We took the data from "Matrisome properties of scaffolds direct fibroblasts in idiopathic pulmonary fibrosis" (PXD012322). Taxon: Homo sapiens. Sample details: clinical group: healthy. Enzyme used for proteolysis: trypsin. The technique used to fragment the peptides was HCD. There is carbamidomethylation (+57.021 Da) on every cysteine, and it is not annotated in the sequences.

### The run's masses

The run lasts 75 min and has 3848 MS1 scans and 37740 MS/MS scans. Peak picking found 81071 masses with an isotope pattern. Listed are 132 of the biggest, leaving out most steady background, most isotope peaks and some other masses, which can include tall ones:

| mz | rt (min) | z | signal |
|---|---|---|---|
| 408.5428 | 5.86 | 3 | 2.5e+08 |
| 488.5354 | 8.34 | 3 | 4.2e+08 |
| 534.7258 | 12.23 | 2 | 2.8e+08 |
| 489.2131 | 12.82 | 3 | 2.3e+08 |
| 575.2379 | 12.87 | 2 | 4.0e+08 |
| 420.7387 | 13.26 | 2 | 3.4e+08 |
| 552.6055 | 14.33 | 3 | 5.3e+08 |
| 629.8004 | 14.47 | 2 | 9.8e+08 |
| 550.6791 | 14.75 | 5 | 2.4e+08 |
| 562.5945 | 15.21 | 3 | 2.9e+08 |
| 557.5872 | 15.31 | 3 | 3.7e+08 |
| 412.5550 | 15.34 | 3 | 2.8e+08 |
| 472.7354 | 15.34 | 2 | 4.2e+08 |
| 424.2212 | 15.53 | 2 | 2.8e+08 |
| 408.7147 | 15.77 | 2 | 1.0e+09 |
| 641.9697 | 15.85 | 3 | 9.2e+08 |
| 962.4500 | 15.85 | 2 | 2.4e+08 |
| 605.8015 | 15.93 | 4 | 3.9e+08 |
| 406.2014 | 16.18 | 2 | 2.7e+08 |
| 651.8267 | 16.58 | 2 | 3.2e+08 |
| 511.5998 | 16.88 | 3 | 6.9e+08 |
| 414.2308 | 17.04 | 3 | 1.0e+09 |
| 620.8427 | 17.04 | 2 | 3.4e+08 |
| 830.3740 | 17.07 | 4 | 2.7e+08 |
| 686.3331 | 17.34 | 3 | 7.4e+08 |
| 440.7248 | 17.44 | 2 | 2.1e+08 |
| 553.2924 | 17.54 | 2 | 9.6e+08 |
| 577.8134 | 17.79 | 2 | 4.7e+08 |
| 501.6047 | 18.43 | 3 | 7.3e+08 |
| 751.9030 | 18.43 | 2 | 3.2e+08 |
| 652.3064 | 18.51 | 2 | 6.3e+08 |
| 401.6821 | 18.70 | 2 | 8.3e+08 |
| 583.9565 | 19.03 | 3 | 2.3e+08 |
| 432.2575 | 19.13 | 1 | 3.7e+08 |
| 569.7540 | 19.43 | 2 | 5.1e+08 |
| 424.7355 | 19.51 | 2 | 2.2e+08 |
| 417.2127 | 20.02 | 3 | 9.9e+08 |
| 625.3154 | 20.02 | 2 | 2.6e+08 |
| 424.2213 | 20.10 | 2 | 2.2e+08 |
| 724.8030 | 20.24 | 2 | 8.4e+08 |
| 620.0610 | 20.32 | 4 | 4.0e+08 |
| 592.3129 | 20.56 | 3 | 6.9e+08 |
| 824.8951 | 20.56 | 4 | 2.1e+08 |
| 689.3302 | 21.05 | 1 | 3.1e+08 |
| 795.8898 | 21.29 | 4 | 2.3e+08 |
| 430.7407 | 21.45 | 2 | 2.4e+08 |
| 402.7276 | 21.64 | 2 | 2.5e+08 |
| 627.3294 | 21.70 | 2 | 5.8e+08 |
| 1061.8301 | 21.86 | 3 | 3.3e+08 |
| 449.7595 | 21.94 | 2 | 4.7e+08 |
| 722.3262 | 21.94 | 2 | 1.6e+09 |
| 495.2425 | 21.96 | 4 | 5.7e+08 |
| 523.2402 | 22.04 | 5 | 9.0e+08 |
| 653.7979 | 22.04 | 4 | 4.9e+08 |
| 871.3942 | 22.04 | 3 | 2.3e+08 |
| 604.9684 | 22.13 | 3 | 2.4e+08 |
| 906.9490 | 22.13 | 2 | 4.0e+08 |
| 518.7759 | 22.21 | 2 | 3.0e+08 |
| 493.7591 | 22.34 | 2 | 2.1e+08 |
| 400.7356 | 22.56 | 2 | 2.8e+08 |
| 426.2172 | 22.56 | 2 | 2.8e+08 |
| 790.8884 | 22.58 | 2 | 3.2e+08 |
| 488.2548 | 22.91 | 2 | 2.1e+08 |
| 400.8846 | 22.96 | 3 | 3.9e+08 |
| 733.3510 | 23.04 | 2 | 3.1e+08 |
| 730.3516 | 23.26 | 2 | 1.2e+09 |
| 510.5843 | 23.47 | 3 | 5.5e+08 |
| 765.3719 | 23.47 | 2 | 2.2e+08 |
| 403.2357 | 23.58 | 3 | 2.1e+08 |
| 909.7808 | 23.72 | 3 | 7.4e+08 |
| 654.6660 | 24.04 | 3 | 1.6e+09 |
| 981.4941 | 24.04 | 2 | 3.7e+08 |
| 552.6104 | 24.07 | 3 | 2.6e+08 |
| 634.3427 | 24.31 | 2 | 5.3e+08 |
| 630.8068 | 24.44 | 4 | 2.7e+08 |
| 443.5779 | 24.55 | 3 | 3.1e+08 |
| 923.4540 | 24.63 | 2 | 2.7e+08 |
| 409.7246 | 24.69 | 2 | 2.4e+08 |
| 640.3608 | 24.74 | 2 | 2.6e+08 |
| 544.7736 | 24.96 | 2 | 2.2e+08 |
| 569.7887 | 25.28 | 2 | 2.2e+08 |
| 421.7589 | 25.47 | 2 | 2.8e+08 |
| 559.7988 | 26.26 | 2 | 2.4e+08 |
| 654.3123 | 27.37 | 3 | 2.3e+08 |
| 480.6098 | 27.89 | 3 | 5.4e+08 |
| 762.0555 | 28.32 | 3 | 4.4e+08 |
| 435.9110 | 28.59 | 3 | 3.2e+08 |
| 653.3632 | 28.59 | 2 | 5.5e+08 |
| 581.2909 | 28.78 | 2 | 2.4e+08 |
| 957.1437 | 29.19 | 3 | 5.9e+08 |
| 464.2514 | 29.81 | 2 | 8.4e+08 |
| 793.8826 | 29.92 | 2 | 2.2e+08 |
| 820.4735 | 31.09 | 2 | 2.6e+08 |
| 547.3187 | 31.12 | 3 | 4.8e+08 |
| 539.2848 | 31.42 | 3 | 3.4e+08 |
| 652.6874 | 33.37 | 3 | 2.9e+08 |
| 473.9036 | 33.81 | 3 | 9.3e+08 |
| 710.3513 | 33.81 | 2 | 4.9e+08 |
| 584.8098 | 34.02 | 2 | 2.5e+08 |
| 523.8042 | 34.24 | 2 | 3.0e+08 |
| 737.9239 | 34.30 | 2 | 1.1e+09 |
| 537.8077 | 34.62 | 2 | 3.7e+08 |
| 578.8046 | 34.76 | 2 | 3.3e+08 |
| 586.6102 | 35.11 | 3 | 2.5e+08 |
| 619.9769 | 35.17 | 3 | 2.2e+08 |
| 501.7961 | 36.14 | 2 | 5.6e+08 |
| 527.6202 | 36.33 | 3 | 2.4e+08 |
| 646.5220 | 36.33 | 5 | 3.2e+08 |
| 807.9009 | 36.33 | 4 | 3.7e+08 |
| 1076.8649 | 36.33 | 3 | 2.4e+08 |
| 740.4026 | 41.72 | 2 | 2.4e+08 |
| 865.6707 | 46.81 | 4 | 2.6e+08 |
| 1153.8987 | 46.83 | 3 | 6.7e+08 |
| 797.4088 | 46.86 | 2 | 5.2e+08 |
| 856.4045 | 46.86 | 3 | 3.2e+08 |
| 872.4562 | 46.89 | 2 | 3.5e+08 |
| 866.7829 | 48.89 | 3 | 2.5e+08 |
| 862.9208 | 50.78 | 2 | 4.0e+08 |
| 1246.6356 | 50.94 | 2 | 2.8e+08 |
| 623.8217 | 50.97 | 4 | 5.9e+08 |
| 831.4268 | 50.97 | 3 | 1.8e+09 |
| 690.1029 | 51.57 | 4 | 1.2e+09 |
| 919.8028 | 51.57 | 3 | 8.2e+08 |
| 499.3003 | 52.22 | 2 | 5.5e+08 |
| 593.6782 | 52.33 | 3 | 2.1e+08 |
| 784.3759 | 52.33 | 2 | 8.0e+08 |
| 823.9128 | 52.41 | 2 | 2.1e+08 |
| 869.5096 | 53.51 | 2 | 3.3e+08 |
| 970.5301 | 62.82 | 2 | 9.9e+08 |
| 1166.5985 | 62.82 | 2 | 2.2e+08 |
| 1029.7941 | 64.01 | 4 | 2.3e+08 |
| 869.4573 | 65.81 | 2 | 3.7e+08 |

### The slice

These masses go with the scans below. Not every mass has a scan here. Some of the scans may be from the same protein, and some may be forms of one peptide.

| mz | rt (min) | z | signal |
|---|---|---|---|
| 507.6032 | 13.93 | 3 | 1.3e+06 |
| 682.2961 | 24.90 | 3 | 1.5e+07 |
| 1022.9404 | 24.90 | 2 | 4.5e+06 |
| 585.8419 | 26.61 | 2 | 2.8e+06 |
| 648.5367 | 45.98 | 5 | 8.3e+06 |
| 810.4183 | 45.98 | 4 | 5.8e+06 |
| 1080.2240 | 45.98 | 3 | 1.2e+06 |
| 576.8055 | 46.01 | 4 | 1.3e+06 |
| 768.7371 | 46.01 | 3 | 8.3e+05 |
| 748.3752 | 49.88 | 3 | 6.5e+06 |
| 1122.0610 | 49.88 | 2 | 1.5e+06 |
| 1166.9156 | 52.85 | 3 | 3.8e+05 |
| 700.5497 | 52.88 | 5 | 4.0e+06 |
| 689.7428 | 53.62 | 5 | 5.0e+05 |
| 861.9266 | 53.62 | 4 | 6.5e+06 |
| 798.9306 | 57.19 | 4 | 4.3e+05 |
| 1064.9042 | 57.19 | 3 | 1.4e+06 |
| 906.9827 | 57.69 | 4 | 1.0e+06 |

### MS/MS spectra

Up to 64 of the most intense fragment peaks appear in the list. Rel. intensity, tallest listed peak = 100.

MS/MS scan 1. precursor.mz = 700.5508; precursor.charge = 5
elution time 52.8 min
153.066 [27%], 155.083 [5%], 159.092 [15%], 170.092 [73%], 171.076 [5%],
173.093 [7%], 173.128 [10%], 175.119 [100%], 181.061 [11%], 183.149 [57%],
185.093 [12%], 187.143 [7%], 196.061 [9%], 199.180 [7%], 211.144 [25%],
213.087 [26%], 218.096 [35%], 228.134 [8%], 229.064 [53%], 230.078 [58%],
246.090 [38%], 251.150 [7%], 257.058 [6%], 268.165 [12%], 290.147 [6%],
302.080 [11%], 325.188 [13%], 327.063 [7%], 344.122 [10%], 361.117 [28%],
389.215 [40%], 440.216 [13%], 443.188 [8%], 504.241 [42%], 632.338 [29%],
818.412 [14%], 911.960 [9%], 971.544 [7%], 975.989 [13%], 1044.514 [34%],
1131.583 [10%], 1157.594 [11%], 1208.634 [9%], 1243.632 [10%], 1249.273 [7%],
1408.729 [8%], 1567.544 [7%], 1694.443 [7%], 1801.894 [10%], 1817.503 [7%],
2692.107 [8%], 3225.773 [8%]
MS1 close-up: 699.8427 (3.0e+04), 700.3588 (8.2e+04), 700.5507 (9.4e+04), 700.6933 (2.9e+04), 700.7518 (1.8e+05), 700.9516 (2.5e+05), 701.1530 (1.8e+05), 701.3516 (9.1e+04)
Proposed sequence: NMDPLNDNVATLLHQSSDRFVAELWKDVDR (90%)
From: Myosin-10 (MYH10, P35580)
Fragment assignments:
175.119 → y1
230.078 → internal-ND
183.149 → internal-PL-CO
229.064 → b2-NH3
504.241 → y4
389.215 → y3
246.090 → b2
218.096 → a2
1044.514 → y17^2+
632.338 → y5
361.117 → b3
213.087 → internal-DP
211.144 → internal-PL
159.092 → immonium W
818.412 → y6
440.216 → internal-DPLN
325.188 → internal-PLN
975.989 → y16^2+
185.093 → internal-DP-CO
1157.594 → y19^2+
344.122 → internal-NDN
1131.583 → y9
1243.632 → y21^2+
911.960 → y15^2+
228.134 → internal-LN
443.188 → internal-NDNV
251.150 → internal-LH
173.093 → internal-AT
290.147 → y2
155.083 → internal-AT-H2O

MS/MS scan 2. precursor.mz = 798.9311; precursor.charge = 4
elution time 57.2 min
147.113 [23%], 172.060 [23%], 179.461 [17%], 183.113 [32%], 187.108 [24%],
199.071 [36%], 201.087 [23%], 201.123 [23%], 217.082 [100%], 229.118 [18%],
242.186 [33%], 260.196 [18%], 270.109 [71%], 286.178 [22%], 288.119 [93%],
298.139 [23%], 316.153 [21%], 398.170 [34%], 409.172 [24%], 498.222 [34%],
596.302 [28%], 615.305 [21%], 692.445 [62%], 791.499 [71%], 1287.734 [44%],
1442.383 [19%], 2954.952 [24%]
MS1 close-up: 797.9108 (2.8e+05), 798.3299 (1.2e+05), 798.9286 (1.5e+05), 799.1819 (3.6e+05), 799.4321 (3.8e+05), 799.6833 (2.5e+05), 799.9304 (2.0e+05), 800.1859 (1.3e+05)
Proposed sequence: EVSEAVVDTLESEYLKIPGDQVVSVVFIK (90%)
From: Basement membrane-specific heparan sulfate proteoglycan core protein (HSPG2, P98160)
Fragment assignments:
288.119 → internal-SEA
270.109 → internal-PGD
791.499 → y7
692.445 → y6
1287.734 → y12
398.170 → internal-PGDQ
498.222 → b5-H2O
242.186 → y2-H2O
596.302 → internal-PGDQVV
147.113 → y1
298.139 → b3-H2O
201.123 → a2
286.178 → internal-VVS
615.305 → b6
316.153 → b3
260.196 → y2
229.118 → b2

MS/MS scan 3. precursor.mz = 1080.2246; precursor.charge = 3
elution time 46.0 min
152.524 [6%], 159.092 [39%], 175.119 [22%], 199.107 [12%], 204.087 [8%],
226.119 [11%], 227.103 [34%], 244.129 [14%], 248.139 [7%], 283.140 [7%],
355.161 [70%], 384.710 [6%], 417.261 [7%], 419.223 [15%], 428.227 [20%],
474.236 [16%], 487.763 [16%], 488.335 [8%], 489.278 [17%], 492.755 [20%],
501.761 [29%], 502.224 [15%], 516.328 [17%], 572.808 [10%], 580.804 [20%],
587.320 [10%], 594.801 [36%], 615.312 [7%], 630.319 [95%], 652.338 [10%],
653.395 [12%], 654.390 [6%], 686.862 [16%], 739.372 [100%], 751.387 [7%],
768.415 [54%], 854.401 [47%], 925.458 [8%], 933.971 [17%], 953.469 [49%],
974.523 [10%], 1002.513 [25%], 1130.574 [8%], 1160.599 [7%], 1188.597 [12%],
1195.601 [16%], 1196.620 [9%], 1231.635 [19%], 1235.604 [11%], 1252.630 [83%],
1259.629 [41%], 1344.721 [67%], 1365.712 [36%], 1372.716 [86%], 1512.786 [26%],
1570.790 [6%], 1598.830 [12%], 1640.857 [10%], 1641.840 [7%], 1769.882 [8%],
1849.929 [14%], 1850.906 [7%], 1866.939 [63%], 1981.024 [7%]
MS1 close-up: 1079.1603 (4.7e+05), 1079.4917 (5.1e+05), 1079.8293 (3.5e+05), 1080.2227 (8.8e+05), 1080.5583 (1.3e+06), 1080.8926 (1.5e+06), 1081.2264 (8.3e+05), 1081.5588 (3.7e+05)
Proposed sequence: RFLVHDSFWALPEQFLGNKVDSYGGSLR (99%)
From: Basement membrane-specific heparan sulfate proteoglycan core protein (HSPG2, P98160)
Fragment assignments:
739.372 → y7
630.319 → b10^2+
1372.716 → b11
1252.630 → y12
355.161 → internal-PEQ
1344.721 → a11
1866.939 → y17
768.415 → b6
953.469 → y9
854.401 → y8
1259.629 → b10
159.092 → immonium W
1365.712 → y13
594.801 → b9^2+
227.103 → internal-PE
501.761 → b8^2+
1512.786 → y14
1002.513 → b8
175.119 → y1
492.755 → b8-H2O^2+
428.227 → b7^2+
1231.635 → a10
933.971 → y17^2+
516.328 → b4
489.278 → y5
1195.601 → y11
686.862 → b11^2+
419.223 → b7-H2O^2+
199.107 → internal-PE-CO
1188.597 → b9
1235.604 → y12-NH3
974.523 → a8
652.338 → y6
1769.882 → y16
488.335 → a4
925.458 → y17-NH3^2+
751.387 → b6-NH3
615.312 → internal-PEQFL
1160.599 → a9
417.261 → b3
384.710 → b6^2+

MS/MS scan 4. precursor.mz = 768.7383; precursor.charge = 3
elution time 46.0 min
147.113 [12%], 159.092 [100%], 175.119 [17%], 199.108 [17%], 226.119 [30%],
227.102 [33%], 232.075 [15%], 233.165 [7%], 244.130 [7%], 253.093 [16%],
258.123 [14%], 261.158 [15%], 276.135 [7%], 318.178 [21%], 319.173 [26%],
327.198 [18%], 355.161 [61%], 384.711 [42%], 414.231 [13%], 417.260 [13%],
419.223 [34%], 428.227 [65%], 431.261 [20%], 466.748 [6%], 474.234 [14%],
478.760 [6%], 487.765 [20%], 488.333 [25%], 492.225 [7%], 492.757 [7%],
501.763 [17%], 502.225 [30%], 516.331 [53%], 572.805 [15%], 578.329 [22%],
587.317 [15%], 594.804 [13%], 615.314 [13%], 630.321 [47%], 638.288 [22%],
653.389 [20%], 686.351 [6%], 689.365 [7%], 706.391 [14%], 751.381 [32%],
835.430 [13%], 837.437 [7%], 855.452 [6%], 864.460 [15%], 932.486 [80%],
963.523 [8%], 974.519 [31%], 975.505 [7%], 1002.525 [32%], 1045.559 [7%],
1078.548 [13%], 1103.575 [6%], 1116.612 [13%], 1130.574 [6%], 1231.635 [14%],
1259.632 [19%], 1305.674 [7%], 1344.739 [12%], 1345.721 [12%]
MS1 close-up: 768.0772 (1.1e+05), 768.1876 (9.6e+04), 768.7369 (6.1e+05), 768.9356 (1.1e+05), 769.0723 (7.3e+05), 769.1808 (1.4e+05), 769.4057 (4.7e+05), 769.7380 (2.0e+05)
Against scan 3, the neutral mass is about 934.46 Da lighter. Shared peaks include that scan's b4, b6^2+, b7^2+, b8, b8^2+, b9^2+, b10 and b10^2+. Shifted by that mass: that scan's y12 to 318.178 (y3 here), y13 to 431.261 (y4 here), y14 to 578.329 (y5 here), y16 to 835.430 (y7 here), y17 to 932.486 (y8 here).
Proposed sequence: RFLVHDSFWALPEQFLGNK (99%)
From: Basement membrane-specific heparan sulfate proteoglycan core protein (HSPG2, P98160)
Fragment assignments:
159.092 → immonium W
932.486 → y8
428.227 → b7^2+
355.161 → internal-PEQ
516.331 → b4
630.321 → b10^2+
384.711 → b6^2+
419.223 → b7-H2O^2+
227.102 → internal-PE
1002.525 → b8
751.381 → b6-NH3
974.519 → a8
488.333 → a4
578.329 → y5
318.178 → y3
431.261 → y4
653.389 → b5
1259.632 → b10
327.198 → b5^2+
501.763 → b8^2+
199.108 → internal-PE-CO
253.093 → internal-HD
261.158 → y2
706.391 → y6
258.123 → internal-WA
1231.635 → a10
1116.612 → y10
417.260 → b3
594.804 → b9^2+
835.430 → y7
615.314 → internal-PEQFL
414.231 → y4-NH3
147.113 → y1
244.130 → y2-NH3
276.135 → internal-QF
1045.559 → y9
492.757 → b8-H2O^2+
689.365 → y6-NH3
492.225 → internal-SFWA
837.437 → b7-H2O
855.452 → b7
466.748 → y8^2+

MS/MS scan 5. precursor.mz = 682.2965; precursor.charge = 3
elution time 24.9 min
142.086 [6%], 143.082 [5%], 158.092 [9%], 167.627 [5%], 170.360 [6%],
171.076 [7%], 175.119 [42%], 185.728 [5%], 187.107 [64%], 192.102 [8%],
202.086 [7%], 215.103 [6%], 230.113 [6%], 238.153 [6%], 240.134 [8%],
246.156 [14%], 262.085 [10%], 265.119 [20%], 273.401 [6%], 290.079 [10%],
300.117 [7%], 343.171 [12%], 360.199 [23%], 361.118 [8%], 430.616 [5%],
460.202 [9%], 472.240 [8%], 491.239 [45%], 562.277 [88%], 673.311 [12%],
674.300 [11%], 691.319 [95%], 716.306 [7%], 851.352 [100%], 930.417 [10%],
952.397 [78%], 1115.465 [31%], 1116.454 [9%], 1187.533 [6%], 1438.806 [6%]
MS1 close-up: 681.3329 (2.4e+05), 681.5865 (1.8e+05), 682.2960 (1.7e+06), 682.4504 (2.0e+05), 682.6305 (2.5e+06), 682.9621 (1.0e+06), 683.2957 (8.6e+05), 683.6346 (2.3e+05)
Proposed sequence: DVKESDQGAYTCEAMNAR (99%)
From: Basement membrane-specific heparan sulfate proteoglycan core protein (HSPG2, P98160)
Fragment assignments:
851.352 → y7
691.319 → y6
562.277 → y5
952.397 → y8
187.107 → a2
491.239 → y4
175.119 → y1
1115.465 → y9
360.199 → y3
265.119 → internal-YT
246.156 → y2
673.311 → y6-H2O
343.171 → y3-NH3
674.300 → b6
290.079 → internal-CE
930.417 → b9
262.085 → internal-TC
158.092 → y1-NH3
460.202 → internal-KESD
472.240 → b4
361.118 → internal-CEA
215.103 → b2

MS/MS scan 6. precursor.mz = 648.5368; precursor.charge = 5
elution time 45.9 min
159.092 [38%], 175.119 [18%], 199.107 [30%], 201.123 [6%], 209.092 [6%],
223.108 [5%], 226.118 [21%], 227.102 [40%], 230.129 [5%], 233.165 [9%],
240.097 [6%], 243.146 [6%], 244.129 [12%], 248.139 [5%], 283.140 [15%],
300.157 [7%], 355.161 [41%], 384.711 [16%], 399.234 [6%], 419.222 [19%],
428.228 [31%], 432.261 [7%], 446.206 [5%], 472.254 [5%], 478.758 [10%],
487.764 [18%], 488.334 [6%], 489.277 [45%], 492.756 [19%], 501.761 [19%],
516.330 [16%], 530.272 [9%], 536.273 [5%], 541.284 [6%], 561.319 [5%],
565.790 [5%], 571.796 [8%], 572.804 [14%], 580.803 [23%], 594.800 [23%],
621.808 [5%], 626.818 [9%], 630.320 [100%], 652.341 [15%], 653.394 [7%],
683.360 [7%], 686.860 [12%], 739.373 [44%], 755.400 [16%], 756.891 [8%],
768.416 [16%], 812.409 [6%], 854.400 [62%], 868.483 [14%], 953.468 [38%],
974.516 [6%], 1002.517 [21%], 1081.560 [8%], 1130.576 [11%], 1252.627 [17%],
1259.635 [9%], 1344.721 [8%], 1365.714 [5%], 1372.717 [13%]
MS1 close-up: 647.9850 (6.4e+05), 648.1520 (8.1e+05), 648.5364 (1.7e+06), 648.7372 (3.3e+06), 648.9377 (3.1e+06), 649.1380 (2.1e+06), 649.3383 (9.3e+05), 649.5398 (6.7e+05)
The same neutral mass as scan 3, in a different charge state and at about the same time. Shared peaks include scan 3's y1, y5, y6, y7, y8, y9, y12 and y13.
Proposed sequence: RFLVHDSFWALPEQFLGNKVDSYGGSLR (99%)
From: Basement membrane-specific heparan sulfate proteoglycan core protein (HSPG2, P98160)
Fragment assignments:
630.320 → b10^2+
854.400 → y8
489.277 → y5
739.373 → y7
355.161 → internal-PEQ
227.102 → internal-PE
953.468 → y9
159.092 → immonium W
428.228 → b7^2+
199.107 → internal-PE-CO
594.800 → b9^2+
1002.517 → b8
501.761 → b8^2+
419.222 → b7-H2O^2+
492.756 → b8-H2O^2+
175.119 → y1
1252.627 → y12
384.711 → b6^2+
516.330 → b4
768.416 → b6
652.341 → y6
1372.717 → b11
686.860 → b11^2+
1259.635 → b10
626.818 → y12^2+
1344.721 → a11
756.891 → y14^2+
1081.560 → y10
683.360 → y13^2+
432.261 → y4
653.394 → b5
488.334 → a4
812.409 → y15-NH3^2+
974.516 → a8
399.234 → internal-GNKV
209.092 → internal-PE-H2O
201.123 → internal-SL
541.284 → y10^2+
243.146 → internal-NK
621.808 → b10-NH3^2+
1365.714 → y13
472.254 → y5-NH3

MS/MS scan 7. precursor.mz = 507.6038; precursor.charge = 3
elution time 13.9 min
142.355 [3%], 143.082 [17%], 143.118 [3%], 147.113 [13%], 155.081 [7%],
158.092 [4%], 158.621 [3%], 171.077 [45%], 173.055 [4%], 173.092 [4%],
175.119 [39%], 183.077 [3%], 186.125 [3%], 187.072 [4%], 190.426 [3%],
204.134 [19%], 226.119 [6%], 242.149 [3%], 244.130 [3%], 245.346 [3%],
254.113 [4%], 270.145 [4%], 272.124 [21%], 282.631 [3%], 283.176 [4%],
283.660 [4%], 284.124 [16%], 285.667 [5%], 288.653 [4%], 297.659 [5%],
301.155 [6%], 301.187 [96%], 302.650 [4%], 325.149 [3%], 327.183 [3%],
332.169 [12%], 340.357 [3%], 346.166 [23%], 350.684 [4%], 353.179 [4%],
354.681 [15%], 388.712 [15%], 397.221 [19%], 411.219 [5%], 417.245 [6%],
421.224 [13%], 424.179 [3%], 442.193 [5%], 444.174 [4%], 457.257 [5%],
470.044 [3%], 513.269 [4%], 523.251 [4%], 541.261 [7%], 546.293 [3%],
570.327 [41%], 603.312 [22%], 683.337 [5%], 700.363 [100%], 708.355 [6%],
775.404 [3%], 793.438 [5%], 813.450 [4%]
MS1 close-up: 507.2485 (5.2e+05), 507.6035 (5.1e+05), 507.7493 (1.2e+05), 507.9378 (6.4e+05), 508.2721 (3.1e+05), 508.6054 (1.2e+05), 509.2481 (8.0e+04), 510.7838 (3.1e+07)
Proposed sequence: GRKDHNIPGELER (99%)
From: Myosin-10 (MYH10, P35580)
Fragment assignments:
700.363 → y6
175.119 → y1
346.166 → b6-NH3^2+
603.312 → y5
284.124 → internal-PGE
354.681 → b6^2+
708.355 → b6
417.245 → y3
457.257 → b4
297.659 → b5^2+
411.219 → b7^2+
683.337 → y6-NH3
158.092 → y1-NH3
813.450 → y7
350.684 → y6^2+
288.653 → b5-H2O^2+
546.293 → y4

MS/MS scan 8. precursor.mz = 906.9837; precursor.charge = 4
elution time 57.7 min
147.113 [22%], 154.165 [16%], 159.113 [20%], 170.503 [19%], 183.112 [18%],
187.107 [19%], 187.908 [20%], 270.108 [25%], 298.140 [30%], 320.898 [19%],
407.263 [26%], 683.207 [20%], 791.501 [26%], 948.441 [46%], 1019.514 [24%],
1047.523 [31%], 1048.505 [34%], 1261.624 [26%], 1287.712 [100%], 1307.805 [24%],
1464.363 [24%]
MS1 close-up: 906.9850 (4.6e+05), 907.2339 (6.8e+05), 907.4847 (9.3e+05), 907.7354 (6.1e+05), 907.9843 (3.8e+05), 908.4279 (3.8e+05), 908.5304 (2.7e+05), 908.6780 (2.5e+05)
Against scan 2, the neutral mass is about 432.21 Da heavier. The peaks in common include scan 2's y1, y7 and y12. Moved by the same mass: scan 2's b6 to 1047.523 (b9 here).
Proposed sequence: EFREVSEAVVDTLESEYLKIPGDQVVSVVFIK (60%); alternatively something else (40%)
From: Basement membrane-specific heparan sulfate proteoglycan core protein (HSPG2, P98160), if the peptide is right
Fragment assignments:
1287.712 → y12
948.441 → b8
1047.523 → b9
1261.624 → b11
407.263 → y3
791.501 → y7
270.108 → internal-PGD
1019.514 → a9
147.113 → y1
159.113 → internal-VS-CO
187.107 → internal-VS

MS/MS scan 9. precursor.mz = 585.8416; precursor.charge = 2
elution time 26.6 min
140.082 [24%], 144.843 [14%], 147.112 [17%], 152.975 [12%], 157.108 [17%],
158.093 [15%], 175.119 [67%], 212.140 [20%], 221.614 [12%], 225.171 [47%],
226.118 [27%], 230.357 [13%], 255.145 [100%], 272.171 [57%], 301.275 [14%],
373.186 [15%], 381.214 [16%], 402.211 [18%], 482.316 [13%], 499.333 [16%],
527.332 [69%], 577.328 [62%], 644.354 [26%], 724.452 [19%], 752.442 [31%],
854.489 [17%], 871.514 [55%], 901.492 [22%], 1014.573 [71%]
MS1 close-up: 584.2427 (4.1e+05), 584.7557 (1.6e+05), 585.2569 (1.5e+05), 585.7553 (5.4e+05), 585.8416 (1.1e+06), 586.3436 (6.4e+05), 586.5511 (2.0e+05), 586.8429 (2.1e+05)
Proposed sequence: RLGTVPQFPR (99%)
From: Basement membrane-specific heparan sulfate proteoglycan core protein (HSPG2, P98160)
Fragment assignments:
255.145 → y2-NH3
1014.573 → y9
527.332 → b5
175.119 → y1
577.328 → p-NH3^2+
272.171 → y2
752.442 → b7
226.118 → internal-PQ
644.354 → y5
901.492 → y8
402.211 → y3-NH3
157.108 → y1-H2O
499.333 → a5
373.186 → internal-PQF
158.093 → y1-NH3

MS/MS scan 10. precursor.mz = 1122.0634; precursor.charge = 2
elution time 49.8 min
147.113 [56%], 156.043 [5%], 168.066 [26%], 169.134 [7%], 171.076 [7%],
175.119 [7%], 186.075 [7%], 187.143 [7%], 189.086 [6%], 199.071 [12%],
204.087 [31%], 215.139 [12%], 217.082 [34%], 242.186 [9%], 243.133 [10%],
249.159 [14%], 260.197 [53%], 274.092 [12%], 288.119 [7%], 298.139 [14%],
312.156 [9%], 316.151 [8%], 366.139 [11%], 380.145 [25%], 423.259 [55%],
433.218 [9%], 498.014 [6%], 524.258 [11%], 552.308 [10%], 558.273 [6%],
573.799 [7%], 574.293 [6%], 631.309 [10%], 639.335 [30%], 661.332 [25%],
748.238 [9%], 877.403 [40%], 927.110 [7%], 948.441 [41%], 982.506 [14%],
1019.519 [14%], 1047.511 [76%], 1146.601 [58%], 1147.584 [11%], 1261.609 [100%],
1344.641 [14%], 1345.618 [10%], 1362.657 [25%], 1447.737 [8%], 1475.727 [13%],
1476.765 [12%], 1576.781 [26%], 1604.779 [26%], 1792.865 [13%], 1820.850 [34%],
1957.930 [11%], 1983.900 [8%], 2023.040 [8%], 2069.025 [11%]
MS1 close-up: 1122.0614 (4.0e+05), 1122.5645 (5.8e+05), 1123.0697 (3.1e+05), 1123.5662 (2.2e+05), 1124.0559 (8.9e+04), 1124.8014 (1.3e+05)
Proposed sequence: EFREVSEAVVDTLESEYLK (98%)
From: Basement membrane-specific heparan sulfate proteoglycan core protein (HSPG2, P98160)
Fragment assignments:
1261.609 → b11
1047.511 → b9
147.113 → y1
423.259 → y3
260.197 → y2
948.441 → b8
877.403 → b7
1820.850 → b16
217.082 → internal-SE
639.335 → y5
1604.779 → b14
1576.781 → a14
661.332 → b5
1362.657 → b12
380.145 → internal-SEY
1344.641 → b12-H2O
1019.519 → a9
982.506 → y8
298.139 → internal-EVS-H2O
1792.865 → y16-H2O
1475.727 → b13
215.139 → internal-TL
199.071 → internal-SE-H2O
524.258 → b9^2+
1345.618 → b12-NH3
631.309 → b11^2+
552.308 → y4
243.133 → internal-LE
242.186 → y2-H2O
433.218 → b3
1447.737 → a13
1983.900 → b17
316.151 → internal-EVS
187.143 → internal-TL-CO
288.119 → internal-SEA
573.799 → b10^2+
189.086 → internal-SE-CO

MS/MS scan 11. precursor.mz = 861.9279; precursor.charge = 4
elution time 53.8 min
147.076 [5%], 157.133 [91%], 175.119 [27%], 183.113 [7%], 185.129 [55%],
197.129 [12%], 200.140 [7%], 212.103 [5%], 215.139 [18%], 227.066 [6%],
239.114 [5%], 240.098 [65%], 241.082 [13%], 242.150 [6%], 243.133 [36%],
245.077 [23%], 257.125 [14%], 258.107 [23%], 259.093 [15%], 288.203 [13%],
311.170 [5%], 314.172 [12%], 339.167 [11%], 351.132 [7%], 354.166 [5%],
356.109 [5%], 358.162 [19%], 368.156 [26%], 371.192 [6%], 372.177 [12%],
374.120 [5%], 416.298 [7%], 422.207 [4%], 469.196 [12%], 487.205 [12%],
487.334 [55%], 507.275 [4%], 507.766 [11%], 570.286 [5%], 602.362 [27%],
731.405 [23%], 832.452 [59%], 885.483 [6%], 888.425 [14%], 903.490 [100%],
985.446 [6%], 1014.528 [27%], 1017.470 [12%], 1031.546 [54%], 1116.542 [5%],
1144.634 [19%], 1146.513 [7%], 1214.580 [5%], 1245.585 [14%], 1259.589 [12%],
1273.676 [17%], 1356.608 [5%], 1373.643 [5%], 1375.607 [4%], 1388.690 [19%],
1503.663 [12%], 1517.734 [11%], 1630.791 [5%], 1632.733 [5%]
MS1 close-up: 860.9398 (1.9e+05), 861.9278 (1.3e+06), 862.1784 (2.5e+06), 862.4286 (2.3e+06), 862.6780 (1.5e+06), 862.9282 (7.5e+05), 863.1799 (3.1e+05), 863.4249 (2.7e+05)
Proposed sequence: ALEQQVEEMRTQLEELEDELQATEDAKLR (99%)
From: Myosin-10 (MYH10, P35580)
Fragment assignments:
903.490 → y8
157.133 → a2
240.098 → internal-EQ-H2O
832.452 → y7
487.334 → y4
185.129 → b2
1031.546 → y9
243.133 → internal-LE
602.362 → y5
175.119 → y1
1014.528 → y9-NH3
245.077 → internal-ED
731.405 → y6
258.107 → internal-EQ
1388.690 → y12
1144.634 → y10
358.162 → internal-VEE
215.139 → internal-LE-CO
1273.676 → y11
259.093 → internal-EE
257.125 → internal-QQ
288.203 → y2
241.082 → internal-EE-H2O
487.205 → internal-ELED
372.177 → internal-LEE
314.172 → b3
507.766 → y9-NH3^2+
1517.734 → y13
200.140 → y3-NH3^2+
416.298 → y3
371.192 → internal-LEQ
885.483 → y8-H2O
242.150 → internal-QL
227.066 → internal-ED-H2O
374.120 → internal-EDE
1630.791 → y27^2+
1214.580 → b10
354.166 → internal-LEE-H2O
570.286 → b5
356.109 → internal-EDE-H2O
507.275 → y9-H2O^2+

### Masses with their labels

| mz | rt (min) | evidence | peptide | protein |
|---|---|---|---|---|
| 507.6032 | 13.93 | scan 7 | GRKDHNIPGELER | MYH10 |
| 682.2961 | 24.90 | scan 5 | DVKESDQGAYTCEAMNAR | HSPG2 |
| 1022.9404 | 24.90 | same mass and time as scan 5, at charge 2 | DVKESDQGAYTCEAMNAR | HSPG2 |
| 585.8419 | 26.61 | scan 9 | RLGTVPQFPR | HSPG2 |
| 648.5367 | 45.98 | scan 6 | RFLVHDSFWALPEQFLGNKVDSYGGSLR | HSPG2 |
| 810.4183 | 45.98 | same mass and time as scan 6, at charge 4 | RFLVHDSFWALPEQFLGNKVDSYGGSLR | HSPG2 |
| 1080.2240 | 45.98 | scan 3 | RFLVHDSFWALPEQFLGNKVDSYGGSLR | HSPG2 |
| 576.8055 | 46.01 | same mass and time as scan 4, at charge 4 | RFLVHDSFWALPEQFLGNK | HSPG2 |
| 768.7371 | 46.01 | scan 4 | RFLVHDSFWALPEQFLGNK | HSPG2 |
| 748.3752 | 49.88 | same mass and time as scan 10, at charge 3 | EFREVSEAVVDTLESEYLK | HSPG2 |
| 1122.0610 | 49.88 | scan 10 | EFREVSEAVVDTLESEYLK | HSPG2 |
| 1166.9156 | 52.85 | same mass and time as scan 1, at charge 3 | NMDPLNDNVATLLHQSSDRFVAELWKDVDR | MYH10 |
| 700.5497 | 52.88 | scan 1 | NMDPLNDNVATLLHQSSDRFVAELWKDVDR | MYH10 |
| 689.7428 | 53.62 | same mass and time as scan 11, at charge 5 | ALEQQVEEMRTQLEELEDELQATEDAKLR | MYH10 |
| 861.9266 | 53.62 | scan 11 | ALEQQVEEMRTQLEELEDELQATEDAKLR | MYH10 |
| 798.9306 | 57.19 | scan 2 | EVSEAVVDTLESEYLKIPGDQVVSVVFIK | HSPG2 |
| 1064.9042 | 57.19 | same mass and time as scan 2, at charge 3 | EVSEAVVDTLESEYLKIPGDQVVSVVFIK | HSPG2 |
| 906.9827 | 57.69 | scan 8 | EFREVSEAVVDTLESEYLKIPGDQVVSVVFIK (uncertain) | HSPG2, if the peptide is right |

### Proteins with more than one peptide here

- Scans 1, 7 and 11: 3 peptides of Myosin-10 (MYH10, P35580). These scans cover residues 204-216, 595-624 and 1536-1564 of its 1976 residues.
- Scans 2, 3, 4, 5, 6, 9 and 10: 6 peptides of Basement membrane-specific heparan sulfate proteoglycan core protein (HSPG2, P98160). These scans cover residues 107-138, 188-197, 468-485 and 588-615 of its 4391 residues. Scan 8 may belong here too.